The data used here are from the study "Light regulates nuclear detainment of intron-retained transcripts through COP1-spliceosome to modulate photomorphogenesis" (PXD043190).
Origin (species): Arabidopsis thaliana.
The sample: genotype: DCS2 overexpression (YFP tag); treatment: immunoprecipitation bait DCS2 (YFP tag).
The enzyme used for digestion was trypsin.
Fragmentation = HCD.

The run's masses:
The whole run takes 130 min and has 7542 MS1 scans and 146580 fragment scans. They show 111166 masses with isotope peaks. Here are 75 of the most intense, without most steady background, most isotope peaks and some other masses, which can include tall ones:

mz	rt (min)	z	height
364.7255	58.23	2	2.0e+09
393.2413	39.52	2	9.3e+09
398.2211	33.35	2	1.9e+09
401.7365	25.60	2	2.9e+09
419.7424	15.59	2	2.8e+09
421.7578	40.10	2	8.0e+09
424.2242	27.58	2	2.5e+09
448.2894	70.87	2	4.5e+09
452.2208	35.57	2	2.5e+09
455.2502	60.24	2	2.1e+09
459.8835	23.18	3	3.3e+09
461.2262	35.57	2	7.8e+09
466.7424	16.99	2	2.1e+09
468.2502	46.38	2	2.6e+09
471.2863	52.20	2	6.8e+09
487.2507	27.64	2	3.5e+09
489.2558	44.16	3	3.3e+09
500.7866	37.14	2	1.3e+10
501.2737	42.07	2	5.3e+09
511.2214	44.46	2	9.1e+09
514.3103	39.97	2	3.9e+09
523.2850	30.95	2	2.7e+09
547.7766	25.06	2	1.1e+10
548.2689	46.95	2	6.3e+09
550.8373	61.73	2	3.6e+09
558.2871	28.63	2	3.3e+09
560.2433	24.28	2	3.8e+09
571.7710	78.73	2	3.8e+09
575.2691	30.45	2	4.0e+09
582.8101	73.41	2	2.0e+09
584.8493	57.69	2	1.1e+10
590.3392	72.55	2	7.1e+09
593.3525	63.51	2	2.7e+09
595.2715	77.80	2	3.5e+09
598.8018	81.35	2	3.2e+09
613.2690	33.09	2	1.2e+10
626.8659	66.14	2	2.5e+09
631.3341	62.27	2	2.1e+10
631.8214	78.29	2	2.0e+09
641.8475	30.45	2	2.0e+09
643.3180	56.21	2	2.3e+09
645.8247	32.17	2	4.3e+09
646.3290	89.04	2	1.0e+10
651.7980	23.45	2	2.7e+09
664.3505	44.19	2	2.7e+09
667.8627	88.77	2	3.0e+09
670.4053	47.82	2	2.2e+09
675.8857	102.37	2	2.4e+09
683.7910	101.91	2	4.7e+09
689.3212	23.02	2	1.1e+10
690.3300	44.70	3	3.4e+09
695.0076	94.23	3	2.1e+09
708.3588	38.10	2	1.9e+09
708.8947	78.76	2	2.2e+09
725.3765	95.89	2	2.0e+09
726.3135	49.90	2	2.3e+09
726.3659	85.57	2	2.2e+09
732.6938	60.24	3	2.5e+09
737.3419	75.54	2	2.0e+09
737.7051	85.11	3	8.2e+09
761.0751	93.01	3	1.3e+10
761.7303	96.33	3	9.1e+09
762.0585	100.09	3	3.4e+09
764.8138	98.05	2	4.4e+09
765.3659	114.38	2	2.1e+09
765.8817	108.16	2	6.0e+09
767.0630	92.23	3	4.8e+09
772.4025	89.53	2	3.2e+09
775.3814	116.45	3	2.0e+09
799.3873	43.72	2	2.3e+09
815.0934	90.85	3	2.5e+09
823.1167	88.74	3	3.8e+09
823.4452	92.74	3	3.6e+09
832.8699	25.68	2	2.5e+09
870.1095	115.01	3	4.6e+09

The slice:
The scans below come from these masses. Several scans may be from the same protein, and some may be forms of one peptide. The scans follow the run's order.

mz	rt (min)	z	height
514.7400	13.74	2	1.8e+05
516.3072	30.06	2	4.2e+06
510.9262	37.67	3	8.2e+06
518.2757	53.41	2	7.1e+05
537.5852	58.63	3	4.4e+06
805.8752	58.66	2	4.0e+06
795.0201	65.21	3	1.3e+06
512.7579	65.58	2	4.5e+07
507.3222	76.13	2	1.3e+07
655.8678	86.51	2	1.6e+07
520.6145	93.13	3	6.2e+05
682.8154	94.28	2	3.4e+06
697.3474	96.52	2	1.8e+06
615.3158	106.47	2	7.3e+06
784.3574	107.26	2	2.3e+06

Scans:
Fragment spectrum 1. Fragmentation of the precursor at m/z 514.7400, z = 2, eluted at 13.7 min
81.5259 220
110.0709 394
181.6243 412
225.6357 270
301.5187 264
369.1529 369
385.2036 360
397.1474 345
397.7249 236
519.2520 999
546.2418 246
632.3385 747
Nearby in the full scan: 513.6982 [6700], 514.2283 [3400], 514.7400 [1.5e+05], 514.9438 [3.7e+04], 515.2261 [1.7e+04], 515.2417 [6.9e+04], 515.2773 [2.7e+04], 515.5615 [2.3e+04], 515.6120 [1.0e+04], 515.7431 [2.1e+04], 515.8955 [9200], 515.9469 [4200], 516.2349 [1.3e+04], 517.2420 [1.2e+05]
Matched peaks:
110.0709 → immonium H
369.1529 → a4
385.2036 → y7^2+
397.1474 → b4
519.2520 → y5
632.3385 → y6
Peptide: SGDHLATGDR (90%)

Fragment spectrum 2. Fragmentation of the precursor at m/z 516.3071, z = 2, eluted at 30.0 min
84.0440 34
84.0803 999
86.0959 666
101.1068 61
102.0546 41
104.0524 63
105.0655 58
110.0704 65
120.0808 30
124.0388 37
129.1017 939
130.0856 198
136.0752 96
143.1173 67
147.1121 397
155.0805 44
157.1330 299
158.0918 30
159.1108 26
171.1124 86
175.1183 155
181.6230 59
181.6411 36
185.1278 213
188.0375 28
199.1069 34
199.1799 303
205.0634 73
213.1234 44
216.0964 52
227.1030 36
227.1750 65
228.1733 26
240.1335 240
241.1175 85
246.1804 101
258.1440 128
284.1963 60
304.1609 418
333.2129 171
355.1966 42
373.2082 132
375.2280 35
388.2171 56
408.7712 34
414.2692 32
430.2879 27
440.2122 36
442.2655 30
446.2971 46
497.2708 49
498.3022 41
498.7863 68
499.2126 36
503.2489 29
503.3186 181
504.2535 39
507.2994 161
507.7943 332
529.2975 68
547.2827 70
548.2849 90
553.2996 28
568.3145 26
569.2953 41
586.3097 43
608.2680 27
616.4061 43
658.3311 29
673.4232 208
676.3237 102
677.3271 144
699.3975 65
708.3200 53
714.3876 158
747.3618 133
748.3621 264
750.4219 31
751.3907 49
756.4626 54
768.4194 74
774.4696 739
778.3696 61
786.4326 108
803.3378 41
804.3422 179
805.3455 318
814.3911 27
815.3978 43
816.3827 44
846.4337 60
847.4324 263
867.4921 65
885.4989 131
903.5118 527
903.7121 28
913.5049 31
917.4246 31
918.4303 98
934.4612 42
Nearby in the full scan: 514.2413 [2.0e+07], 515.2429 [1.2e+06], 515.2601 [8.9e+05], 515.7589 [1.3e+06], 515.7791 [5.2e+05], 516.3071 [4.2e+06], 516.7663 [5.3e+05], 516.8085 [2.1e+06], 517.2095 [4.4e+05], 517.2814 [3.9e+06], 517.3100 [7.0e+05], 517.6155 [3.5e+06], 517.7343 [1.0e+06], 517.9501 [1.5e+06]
Matched peaks:
84.0440 → immonium E-H2O
84.0803 → immonium K-NH3
86.0959 → immonium L/I
101.1068 → a1
102.0546 → immonium E
129.1017 → y1-H2O
130.0856 → y1-NH3
147.1121 → y1
240.1335 → b2-H2O
241.1175 → b2-NH3
246.1804 → y2
258.1440 → b2
284.1963 → int LGL
333.2129 → y3
446.2971 → y4
503.3186 → y5
507.2994 → prec-H2O^2+
507.7943 → prec-NH3^2+
529.2975 → b5
568.3145 → b6-H2O
569.2953 → b6-NH3
586.3097 → b6
616.4061 → y6
673.4232 → y7
699.3975 → b7
756.4626 → y8-H2O
768.4194 → b8-H2O
774.4696 → y8
786.4326 → b8
867.4921 → b9-H2O
885.4989 → b9
903.5118 → y9
Peptide: KETGLGLSVK (99%)

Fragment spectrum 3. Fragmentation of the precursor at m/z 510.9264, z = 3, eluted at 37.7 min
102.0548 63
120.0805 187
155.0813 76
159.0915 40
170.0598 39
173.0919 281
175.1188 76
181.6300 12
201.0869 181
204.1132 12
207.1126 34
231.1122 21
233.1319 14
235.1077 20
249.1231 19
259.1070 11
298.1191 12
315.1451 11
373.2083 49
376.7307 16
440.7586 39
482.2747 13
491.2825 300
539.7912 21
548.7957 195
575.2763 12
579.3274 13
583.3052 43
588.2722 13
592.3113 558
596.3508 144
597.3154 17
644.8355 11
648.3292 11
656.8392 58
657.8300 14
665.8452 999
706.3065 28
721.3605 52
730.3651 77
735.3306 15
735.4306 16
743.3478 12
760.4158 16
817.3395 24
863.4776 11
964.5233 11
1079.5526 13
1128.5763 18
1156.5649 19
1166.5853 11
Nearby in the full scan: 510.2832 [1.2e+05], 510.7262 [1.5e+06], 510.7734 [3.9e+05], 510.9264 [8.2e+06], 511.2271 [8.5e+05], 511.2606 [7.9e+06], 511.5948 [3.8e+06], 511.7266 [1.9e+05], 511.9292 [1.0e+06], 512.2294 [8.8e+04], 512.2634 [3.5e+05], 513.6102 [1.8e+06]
Matched peaks:
102.0548 → immonium E
120.0805 → immonium F
155.0813 → int PG
173.0919 → a2
175.1188 → y1
201.0869 → b2
207.1126 → int FS-CO
235.1077 → int FS
376.7307 → y7^2+
440.7586 → y8^2+
482.2747 → y5-NH3
491.2825 → y9^2+
539.7912 → y10-H2O^2+
548.7957 → y10^2+
579.3274 → y6-NH3
583.3052 → y11-H2O^2+
592.3113 → y11^2+
596.3508 → y6
656.8392 → y12-H2O^2+
665.8452 → y12^2+
721.3605 → y13-H2O^2+
730.3651 → y13^2+
735.4306 → y7-NH3
863.4776 → y8-NH3
964.5233 → y9-NH3
1079.5526 → y10-NH3
1166.5853 → y11-NH3
Peptide: AEFSDTQRPGGPLR (99%)

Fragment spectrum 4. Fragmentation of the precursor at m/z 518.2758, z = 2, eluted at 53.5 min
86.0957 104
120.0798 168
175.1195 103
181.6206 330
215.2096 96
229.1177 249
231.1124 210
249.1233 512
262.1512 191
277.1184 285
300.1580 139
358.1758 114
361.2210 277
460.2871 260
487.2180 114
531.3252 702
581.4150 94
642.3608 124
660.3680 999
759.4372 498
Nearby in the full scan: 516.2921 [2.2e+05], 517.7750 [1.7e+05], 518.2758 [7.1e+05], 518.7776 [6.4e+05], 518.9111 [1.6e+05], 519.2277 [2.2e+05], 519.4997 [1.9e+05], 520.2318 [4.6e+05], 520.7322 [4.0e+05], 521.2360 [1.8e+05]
Matched peaks:
120.0798 → immonium F
175.1195 → y1
229.1177 → int VE
249.1233 → a2
262.1512 → y2
277.1184 → b2
300.1580 → int VEA
358.1758 → b3-H2O
361.2210 → y3
460.2871 → y4
487.2180 → b4-H2O
531.3252 → y5
642.3608 → y6-H2O
660.3680 → y6
759.4372 → y7
Peptide: EFVEAVVSR (99%)

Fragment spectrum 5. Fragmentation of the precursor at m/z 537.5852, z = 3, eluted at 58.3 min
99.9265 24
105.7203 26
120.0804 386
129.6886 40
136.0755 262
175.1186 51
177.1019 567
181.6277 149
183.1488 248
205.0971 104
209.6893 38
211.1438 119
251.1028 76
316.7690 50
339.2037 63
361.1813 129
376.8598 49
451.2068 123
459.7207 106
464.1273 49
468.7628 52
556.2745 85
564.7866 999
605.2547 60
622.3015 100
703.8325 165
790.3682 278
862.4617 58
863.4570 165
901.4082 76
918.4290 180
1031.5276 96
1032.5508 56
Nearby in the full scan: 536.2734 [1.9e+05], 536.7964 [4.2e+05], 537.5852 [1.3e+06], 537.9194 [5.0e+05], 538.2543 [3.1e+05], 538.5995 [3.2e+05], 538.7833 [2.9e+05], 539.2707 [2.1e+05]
Matched peaks:
120.0804 → immonium F
136.0755 → immonium Y
175.1186 → y1
177.1019 → a2
183.1488 → int PL-CO
205.0971 → b2
211.1438 → int PL
339.2037 → int PLQ
361.1813 → y3
451.2068 → y8-NH3^2+
459.7207 → y8^2+
556.2745 → y10-NH3^2+
564.7866 → y10^2+
605.2547 → y5
622.3015 → y11^2+
703.8325 → y12^2+
790.3682 → y7
901.4082 → y8-NH3
918.4290 → y8
Peptide: GFYDPLQGKEDADR (99%)

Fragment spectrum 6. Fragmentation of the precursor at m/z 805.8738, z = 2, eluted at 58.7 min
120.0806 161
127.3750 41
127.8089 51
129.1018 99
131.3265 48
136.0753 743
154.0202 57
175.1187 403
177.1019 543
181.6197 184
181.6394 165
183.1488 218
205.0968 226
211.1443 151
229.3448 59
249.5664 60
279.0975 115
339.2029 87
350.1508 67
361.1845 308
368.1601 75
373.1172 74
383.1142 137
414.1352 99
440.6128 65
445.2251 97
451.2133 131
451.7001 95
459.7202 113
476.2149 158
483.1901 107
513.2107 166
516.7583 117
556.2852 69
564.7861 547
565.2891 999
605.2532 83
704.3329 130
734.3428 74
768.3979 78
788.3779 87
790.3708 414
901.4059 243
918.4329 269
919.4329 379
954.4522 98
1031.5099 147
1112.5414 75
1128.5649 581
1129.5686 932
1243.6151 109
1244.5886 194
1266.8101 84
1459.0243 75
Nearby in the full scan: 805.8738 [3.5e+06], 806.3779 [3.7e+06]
Same neutral mass as scan 5, in a different charge state and at about the same time. The peaks in common include that scan's b2, y1, y3, y5, y7, y8, y8^2+ and y10^2+.
Matched peaks:
120.0806 → immonium F
136.0753 → immonium Y
175.1187 → y1
177.1019 → a2
183.1488 → int PL-CO
205.0968 → b2
211.1443 → int PL
279.0975 → int YD
339.2029 → int PLQ
350.1508 → b3-H2O
361.1845 → y3
368.1601 → b3
459.7202 → y8^2+
476.2149 → y4
483.1901 → b4
564.7861 → y10^2+
605.2532 → y5
790.3708 → y7
901.4059 → y8-NH3
918.4329 → y8
1031.5099 → y9
1128.5649 → y10
1243.6151 → y11
Peptide: GFYDPLQGKEDADR (99%)

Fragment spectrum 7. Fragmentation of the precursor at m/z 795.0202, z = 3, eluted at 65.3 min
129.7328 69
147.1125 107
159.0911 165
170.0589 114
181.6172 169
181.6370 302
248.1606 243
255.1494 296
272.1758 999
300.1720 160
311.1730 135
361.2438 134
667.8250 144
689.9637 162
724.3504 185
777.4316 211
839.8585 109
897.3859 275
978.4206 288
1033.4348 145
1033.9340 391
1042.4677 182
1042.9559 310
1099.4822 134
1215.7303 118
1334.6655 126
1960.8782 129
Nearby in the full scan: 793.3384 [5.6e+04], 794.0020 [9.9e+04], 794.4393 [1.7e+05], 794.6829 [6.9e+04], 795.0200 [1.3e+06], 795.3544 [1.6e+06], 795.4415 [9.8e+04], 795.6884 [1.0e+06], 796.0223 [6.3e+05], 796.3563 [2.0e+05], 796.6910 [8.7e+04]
Matched peaks:
147.1125 → y1
159.0911 → immonium W
248.1606 → y2
272.1758 → a2
300.1720 → b2
361.2438 → y3
724.3504 → y12^2+
978.4206 → y16^2+
1033.4348 → y17-H2O^2+
1033.9340 → y17-NH3^2+
1042.4677 → y17^2+
Peptide: WIQYDDDNPSMQREEDITK (90%)

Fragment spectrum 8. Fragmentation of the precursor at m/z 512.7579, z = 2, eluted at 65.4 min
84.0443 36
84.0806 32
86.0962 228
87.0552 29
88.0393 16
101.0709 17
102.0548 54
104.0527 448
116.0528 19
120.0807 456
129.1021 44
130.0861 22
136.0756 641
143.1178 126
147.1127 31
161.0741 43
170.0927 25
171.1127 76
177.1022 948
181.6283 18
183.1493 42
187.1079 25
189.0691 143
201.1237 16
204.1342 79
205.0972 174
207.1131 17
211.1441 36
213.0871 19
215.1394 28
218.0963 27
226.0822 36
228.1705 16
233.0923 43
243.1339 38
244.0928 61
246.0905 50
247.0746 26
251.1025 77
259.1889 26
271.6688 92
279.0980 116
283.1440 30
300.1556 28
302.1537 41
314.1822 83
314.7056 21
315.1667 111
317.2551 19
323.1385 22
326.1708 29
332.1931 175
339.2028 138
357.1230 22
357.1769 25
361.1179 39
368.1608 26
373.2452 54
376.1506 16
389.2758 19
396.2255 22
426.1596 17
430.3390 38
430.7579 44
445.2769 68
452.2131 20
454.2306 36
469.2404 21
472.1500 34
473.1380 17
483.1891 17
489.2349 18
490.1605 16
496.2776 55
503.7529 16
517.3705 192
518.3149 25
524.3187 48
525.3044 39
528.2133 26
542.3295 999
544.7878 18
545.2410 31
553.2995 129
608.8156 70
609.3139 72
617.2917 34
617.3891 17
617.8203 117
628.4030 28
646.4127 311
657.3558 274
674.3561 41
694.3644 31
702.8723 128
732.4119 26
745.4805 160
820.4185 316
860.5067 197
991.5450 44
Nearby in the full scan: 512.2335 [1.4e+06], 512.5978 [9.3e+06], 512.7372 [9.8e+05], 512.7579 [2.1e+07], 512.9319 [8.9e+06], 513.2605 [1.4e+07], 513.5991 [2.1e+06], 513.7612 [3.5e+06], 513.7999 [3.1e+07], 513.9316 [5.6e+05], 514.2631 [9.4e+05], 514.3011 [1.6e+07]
Compared with scan 6, this peptide measures about 586.23 Da lighter. Shared peaks include scan 6's b2, b3 and b4. Shifted by that mass, divided by the ion's charge: scan 6's y7 to 204.1342 (y2 here), y8 to 332.1931 (y3 here), y9 to 445.2769 (y4 here), y10 to 542.3295 (y5 here), y10^2+ to 271.6688 (y5^2+ here).
Matched peaks:
84.0443 → immonium Q-NH3
84.0806 → immonium K-NH3
86.0962 → immonium L/I
88.0393 → immonium D
101.0709 → immonium Q
120.0807 → immonium F
129.1021 → y1-H2O
130.0861 → y1-NH3
136.0756 → immonium Y
147.1127 → y1
177.1022 → a2
183.1493 → int PL-CO
187.1079 → y2-NH3
204.1342 → y2
205.0972 → b2
211.1441 → int PL
213.0871 → int DP
251.1025 → int YD-CO
271.6688 → y5^2+
279.0980 → int YD
314.1822 → y3-H2O
315.1667 → y3-NH3
326.1708 → int DPL
332.1931 → y3
339.2028 → int PLQ
368.1608 → b3
376.1506 → int YDP
396.2255 → int PLQG
445.2769 → y4
454.2306 → int DPLQ
483.1891 → b4
489.2349 → int YDPL
503.7529 → prec-H2O^2+
525.3044 → y5-NH3
542.3295 → y5
657.3558 → y6
820.4185 → y7
Peptide: GFYDPLQGK (99%)

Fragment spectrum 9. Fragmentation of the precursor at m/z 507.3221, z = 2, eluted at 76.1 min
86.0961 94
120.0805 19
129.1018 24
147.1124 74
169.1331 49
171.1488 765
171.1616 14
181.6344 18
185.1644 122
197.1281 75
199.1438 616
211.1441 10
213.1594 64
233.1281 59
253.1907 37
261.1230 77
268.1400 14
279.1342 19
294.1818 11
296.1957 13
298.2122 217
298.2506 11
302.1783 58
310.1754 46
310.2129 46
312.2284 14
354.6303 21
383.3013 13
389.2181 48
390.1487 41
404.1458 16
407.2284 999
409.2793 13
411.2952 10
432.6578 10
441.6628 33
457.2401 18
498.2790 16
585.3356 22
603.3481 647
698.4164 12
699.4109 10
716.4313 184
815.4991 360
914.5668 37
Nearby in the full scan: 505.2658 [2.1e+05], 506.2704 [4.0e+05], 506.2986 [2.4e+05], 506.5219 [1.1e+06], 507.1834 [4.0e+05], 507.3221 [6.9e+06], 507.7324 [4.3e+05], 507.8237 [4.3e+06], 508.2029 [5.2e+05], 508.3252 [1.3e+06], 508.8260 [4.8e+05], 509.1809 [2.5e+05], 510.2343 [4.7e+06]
Matched peaks:
86.0961 → immonium L/I
129.1018 → y1-H2O
147.1124 → y1
169.1331 → int PV-CO
171.1488 → a2
185.1644 → int VI-CO
197.1281 → int PV
199.1438 → b2
211.1441 → int IP
213.1594 → int VI
233.1281 → int PY-CO
261.1230 → int PY
294.1818 → int PVP
298.2122 → b3
302.1783 → y5^2+
310.1754 → y2
310.2129 → int VIP
312.2284 → int VVI
383.3013 → a4
389.2181 → y3-H2O
407.2284 → y3
409.2793 → int VVIP
411.2952 → b4
457.2401 → int PVPY
603.3481 → y5
699.4109 → y6-NH3
716.4313 → y6
815.4991 → y7
914.5668 → y8
Peptide: VVVIPVPYK (99%)

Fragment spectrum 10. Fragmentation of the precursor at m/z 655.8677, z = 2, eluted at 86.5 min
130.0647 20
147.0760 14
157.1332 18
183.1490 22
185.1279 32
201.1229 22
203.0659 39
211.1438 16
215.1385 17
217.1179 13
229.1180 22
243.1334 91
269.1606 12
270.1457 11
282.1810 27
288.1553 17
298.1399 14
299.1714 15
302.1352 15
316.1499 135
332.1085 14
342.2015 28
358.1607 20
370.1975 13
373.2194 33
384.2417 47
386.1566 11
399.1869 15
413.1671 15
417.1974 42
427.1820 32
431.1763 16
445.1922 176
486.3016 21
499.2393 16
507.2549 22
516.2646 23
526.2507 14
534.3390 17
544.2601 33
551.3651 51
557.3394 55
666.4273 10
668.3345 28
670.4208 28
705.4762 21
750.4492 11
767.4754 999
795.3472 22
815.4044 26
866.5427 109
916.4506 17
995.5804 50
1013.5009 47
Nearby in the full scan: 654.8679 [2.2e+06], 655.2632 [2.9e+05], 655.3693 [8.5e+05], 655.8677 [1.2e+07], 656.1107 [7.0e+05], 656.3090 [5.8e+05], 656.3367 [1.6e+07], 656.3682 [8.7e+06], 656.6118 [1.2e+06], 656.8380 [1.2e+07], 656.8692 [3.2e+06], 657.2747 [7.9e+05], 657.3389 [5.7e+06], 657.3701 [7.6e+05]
Matched peaks:
157.1332 → int IA-CO
183.1490 → int PI-CO
185.1279 → int IA
201.1229 → int DL-CO
203.0659 → b2
211.1438 → int PI
215.1385 → int LE-CO
217.1179 → y2
229.1180 → int DL
243.1334 → int LE
282.1810 → int PIA
288.1553 → a3
298.1399 → b3-H2O
316.1499 → b3
342.2015 → int LEV
358.1607 → int DLE
373.2194 → y3
384.2417 → y7^2+
417.1974 → a4
427.1820 → b4-H2O
445.1922 → b4
486.3016 → y4
516.2646 → a5
526.2507 → b5-H2O
544.2601 → b5
551.3651 → int PIAIR
557.3394 → y5
670.4208 → y6
750.4492 → y7-NH3
767.4754 → y7
866.5427 → y8
995.5804 → y9
Peptide: SDLEVPIAIRPT (99%)

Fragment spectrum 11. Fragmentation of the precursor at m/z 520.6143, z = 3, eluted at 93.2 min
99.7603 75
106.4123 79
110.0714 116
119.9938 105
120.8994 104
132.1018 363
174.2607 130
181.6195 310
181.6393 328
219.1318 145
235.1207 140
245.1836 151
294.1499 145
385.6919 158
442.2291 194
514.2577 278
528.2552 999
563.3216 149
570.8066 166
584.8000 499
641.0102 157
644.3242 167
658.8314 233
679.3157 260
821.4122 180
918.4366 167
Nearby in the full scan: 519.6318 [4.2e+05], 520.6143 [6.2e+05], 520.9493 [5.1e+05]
Matched peaks:
110.0714 → immonium H
132.1018 → y1
235.1207 → int PH
245.1836 → y2
528.2552 → b12^2+
584.8000 → b13^2+
679.3157 → b8
918.4366 → b11
Peptide: GDIHGAGAAAPHLFLL (90%)

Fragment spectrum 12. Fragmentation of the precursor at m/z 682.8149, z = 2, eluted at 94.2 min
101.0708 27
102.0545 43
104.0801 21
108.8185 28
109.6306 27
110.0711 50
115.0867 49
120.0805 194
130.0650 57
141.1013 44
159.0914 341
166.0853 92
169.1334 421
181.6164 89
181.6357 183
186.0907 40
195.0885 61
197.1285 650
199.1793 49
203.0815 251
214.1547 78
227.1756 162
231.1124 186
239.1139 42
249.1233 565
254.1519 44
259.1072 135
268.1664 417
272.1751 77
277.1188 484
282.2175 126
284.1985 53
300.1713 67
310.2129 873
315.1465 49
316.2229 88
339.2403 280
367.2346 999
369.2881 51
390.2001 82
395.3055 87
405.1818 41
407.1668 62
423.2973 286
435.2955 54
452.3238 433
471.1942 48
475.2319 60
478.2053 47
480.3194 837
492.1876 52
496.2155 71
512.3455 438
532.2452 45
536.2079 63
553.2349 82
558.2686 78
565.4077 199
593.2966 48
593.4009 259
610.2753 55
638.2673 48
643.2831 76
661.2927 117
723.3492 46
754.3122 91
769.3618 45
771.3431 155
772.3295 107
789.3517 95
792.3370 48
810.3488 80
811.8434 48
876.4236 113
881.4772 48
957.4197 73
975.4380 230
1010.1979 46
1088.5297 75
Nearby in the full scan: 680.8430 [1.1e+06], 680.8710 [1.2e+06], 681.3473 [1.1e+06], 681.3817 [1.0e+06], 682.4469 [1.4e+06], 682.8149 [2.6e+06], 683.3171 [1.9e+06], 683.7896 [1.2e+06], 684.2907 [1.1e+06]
Matched peaks:
101.0708 → immonium Q
102.0545 → a1
110.0711 → immonium H
120.0805 → immonium F
159.0914 → immonium W
166.0853 → y1
249.1233 → a2
259.1072 → b2-H2O
277.1188 → b2
390.2001 → b3
475.2319 → y4
532.2452 → y5
558.2686 → b4-H2O
643.2831 → y6-H2O
661.2927 → y6
771.3431 → y7-H2O
772.3295 → y7-NH3
789.3517 → y7
957.4197 → y8-H2O
975.4380 → y8
1088.5297 → y9
Peptide: EFLWQEGHTAF (99%)

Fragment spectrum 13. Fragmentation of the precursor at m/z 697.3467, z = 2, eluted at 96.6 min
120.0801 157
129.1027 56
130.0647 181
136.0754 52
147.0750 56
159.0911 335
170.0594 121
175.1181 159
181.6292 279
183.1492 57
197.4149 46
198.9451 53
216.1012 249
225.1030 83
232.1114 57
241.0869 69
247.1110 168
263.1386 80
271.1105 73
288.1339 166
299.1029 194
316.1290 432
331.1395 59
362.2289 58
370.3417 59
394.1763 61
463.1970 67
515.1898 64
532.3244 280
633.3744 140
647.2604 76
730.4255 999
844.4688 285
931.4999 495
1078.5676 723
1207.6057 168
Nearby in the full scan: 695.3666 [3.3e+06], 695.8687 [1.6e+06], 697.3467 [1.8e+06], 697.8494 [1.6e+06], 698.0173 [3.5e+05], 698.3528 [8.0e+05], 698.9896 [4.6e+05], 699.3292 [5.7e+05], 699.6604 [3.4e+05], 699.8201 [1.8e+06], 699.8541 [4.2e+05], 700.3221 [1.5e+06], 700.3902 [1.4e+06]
Matched peaks:
120.0801 → immonium F
159.0911 → immonium W
175.1181 → y1
288.1339 → a2
316.1290 → b2
463.1970 → b3
532.3244 → y4
633.3744 → y5
730.4255 → y6
844.4688 → y7
931.4999 → y8
1078.5676 → y9
1207.6057 → y10
Peptide: WEFSNPTPFIR (99%)

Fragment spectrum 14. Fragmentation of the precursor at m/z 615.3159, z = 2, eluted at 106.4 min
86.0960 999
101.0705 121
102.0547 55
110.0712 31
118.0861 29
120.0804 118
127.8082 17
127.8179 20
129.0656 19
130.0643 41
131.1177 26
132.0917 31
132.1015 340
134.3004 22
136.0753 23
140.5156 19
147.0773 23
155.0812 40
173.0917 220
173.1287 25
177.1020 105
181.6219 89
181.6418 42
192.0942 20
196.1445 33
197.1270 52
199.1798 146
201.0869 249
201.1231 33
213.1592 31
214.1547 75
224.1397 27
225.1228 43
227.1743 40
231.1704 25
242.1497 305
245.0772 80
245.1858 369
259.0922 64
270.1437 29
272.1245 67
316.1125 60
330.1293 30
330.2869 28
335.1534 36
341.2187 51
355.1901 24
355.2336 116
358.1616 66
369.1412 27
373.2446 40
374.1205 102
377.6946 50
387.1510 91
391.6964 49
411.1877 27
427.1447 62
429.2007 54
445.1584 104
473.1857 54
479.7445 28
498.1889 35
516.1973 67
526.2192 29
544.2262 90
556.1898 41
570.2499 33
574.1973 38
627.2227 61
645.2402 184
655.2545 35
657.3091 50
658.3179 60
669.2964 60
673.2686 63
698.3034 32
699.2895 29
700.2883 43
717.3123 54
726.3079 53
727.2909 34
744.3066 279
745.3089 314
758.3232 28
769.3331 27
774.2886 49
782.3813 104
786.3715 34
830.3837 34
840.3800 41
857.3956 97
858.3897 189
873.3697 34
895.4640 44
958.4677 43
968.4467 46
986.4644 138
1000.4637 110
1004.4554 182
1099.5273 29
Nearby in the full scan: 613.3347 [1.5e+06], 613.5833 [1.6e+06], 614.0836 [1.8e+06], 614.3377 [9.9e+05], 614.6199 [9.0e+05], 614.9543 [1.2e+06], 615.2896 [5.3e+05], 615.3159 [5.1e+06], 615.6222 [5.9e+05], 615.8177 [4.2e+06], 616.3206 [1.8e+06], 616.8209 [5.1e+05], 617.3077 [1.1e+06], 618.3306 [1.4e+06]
Matched peaks:
86.0960 → immonium L/I
101.0705 → immonium Q
102.0547 → immonium E
132.1015 → y1
173.0917 → a2
201.0869 → b2
227.1743 → y2-H2O
245.1858 → y2
272.1245 → b3
316.1125 → int EAD
341.2187 → int VLQ
355.2336 → y3-H2O
358.1616 → int EEV
369.1412 → b4-H2O
373.2446 → y3
374.1205 → int DEE
387.1510 → b4
445.1584 → int EADE
473.1857 → int DEEV
498.1889 → b5-H2O
516.1973 → b5
627.2227 → b6-H2O
645.2402 → b6
744.3066 → b7
857.3956 → b8
Peptide: AEADEEVLQIL (99%)

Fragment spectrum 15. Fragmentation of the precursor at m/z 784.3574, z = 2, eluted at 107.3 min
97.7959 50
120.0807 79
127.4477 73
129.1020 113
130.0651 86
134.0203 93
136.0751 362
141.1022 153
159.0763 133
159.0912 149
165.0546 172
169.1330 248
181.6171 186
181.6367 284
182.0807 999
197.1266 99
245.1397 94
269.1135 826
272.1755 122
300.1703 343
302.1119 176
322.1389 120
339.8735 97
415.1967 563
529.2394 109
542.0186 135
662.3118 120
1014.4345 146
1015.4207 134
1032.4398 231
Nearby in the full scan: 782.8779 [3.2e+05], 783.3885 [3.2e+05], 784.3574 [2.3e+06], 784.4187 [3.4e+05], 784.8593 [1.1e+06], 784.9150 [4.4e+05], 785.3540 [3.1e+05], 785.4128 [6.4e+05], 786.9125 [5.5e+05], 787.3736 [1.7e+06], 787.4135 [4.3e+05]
Matched peaks:
136.0751 → immonium Y
159.0763 → int AS
159.0912 → immonium W
169.1330 → int PV-CO
182.0807 → y1
197.1266 → int PV
269.1135 → y2
272.1755 → a2
300.1703 → b2
302.1119 → int WD
322.1389 → y3-H2O
415.1967 → b3
529.2394 → int WDIN
662.3118 → y7-H2O
1014.4345 → b9-H2O
1015.4207 → b9-NH3
1032.4398 → b9
Peptide: LWDINMDSGPVASY (90%)

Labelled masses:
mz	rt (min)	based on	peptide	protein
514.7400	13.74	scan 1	SGDHLATGDR	PP2AB2
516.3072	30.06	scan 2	KETGLGLSVK	At3g62120
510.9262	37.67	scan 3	AEFSDTQRPGGPLR	DUF7733 domain-containing protein (A0A178U9Q7)
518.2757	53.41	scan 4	EFVEAVVSR	At5g06060
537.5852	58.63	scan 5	GFYDPLQGKEDADR	RPS16-1
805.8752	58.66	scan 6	GFYDPLQGKEDADR	RPS16-1
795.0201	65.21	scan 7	WIQYDDDNPSMQREEDITK	UBP6
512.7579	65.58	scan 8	GFYDPLQGK	RPS16-1
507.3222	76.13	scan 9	VVVIPVPYK	At3g62120
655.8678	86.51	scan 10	SDLEVPIAIRPT	At3g62120
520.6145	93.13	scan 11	GDIHGAGAAAPHLFLL	DUF7733 domain-containing protein (A0A178U9Q7)
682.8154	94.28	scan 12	EFLWQEGHTAF	At3g62120
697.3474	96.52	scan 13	WEFSNPTPFIR	At3g62120
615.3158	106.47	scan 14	AEADEEVLQIL	At3g62120
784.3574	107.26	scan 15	LWDINMDSGPVASY	PP2AB2

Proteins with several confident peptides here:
- Scans 1 and 15: 2 peptides of Serine/threonine protein phosphatase 2A 55 kDa regulatory subunit B beta isoform (PP2AB2, Q39247). These scans cover residues 47-56 and 355-368 of its 501 residues.
- Scans 2, 9, 10, 12, 13 and 14: 6 peptides of Proline--tRNA ligase, cytoplasmic (At3g62120, Q9M1R2). These scans cover residues 44-53, 143-154, 186-196, 199-209, 213-223 and 335-343 of its 530 residues.
- Scans 3 and 11: 2 peptides of DUF7733 domain-containing protein (At5g23920, A0A178U9Q7). These scans cover residues 117-132 and 173-186 of its 229 residues.
- Scans 5, 6 and 8: 2 peptides of Small ribosomal subunit protein bS16cy (RPS16-1, O65686). These scans cover residues 38-51 of its 113 residues.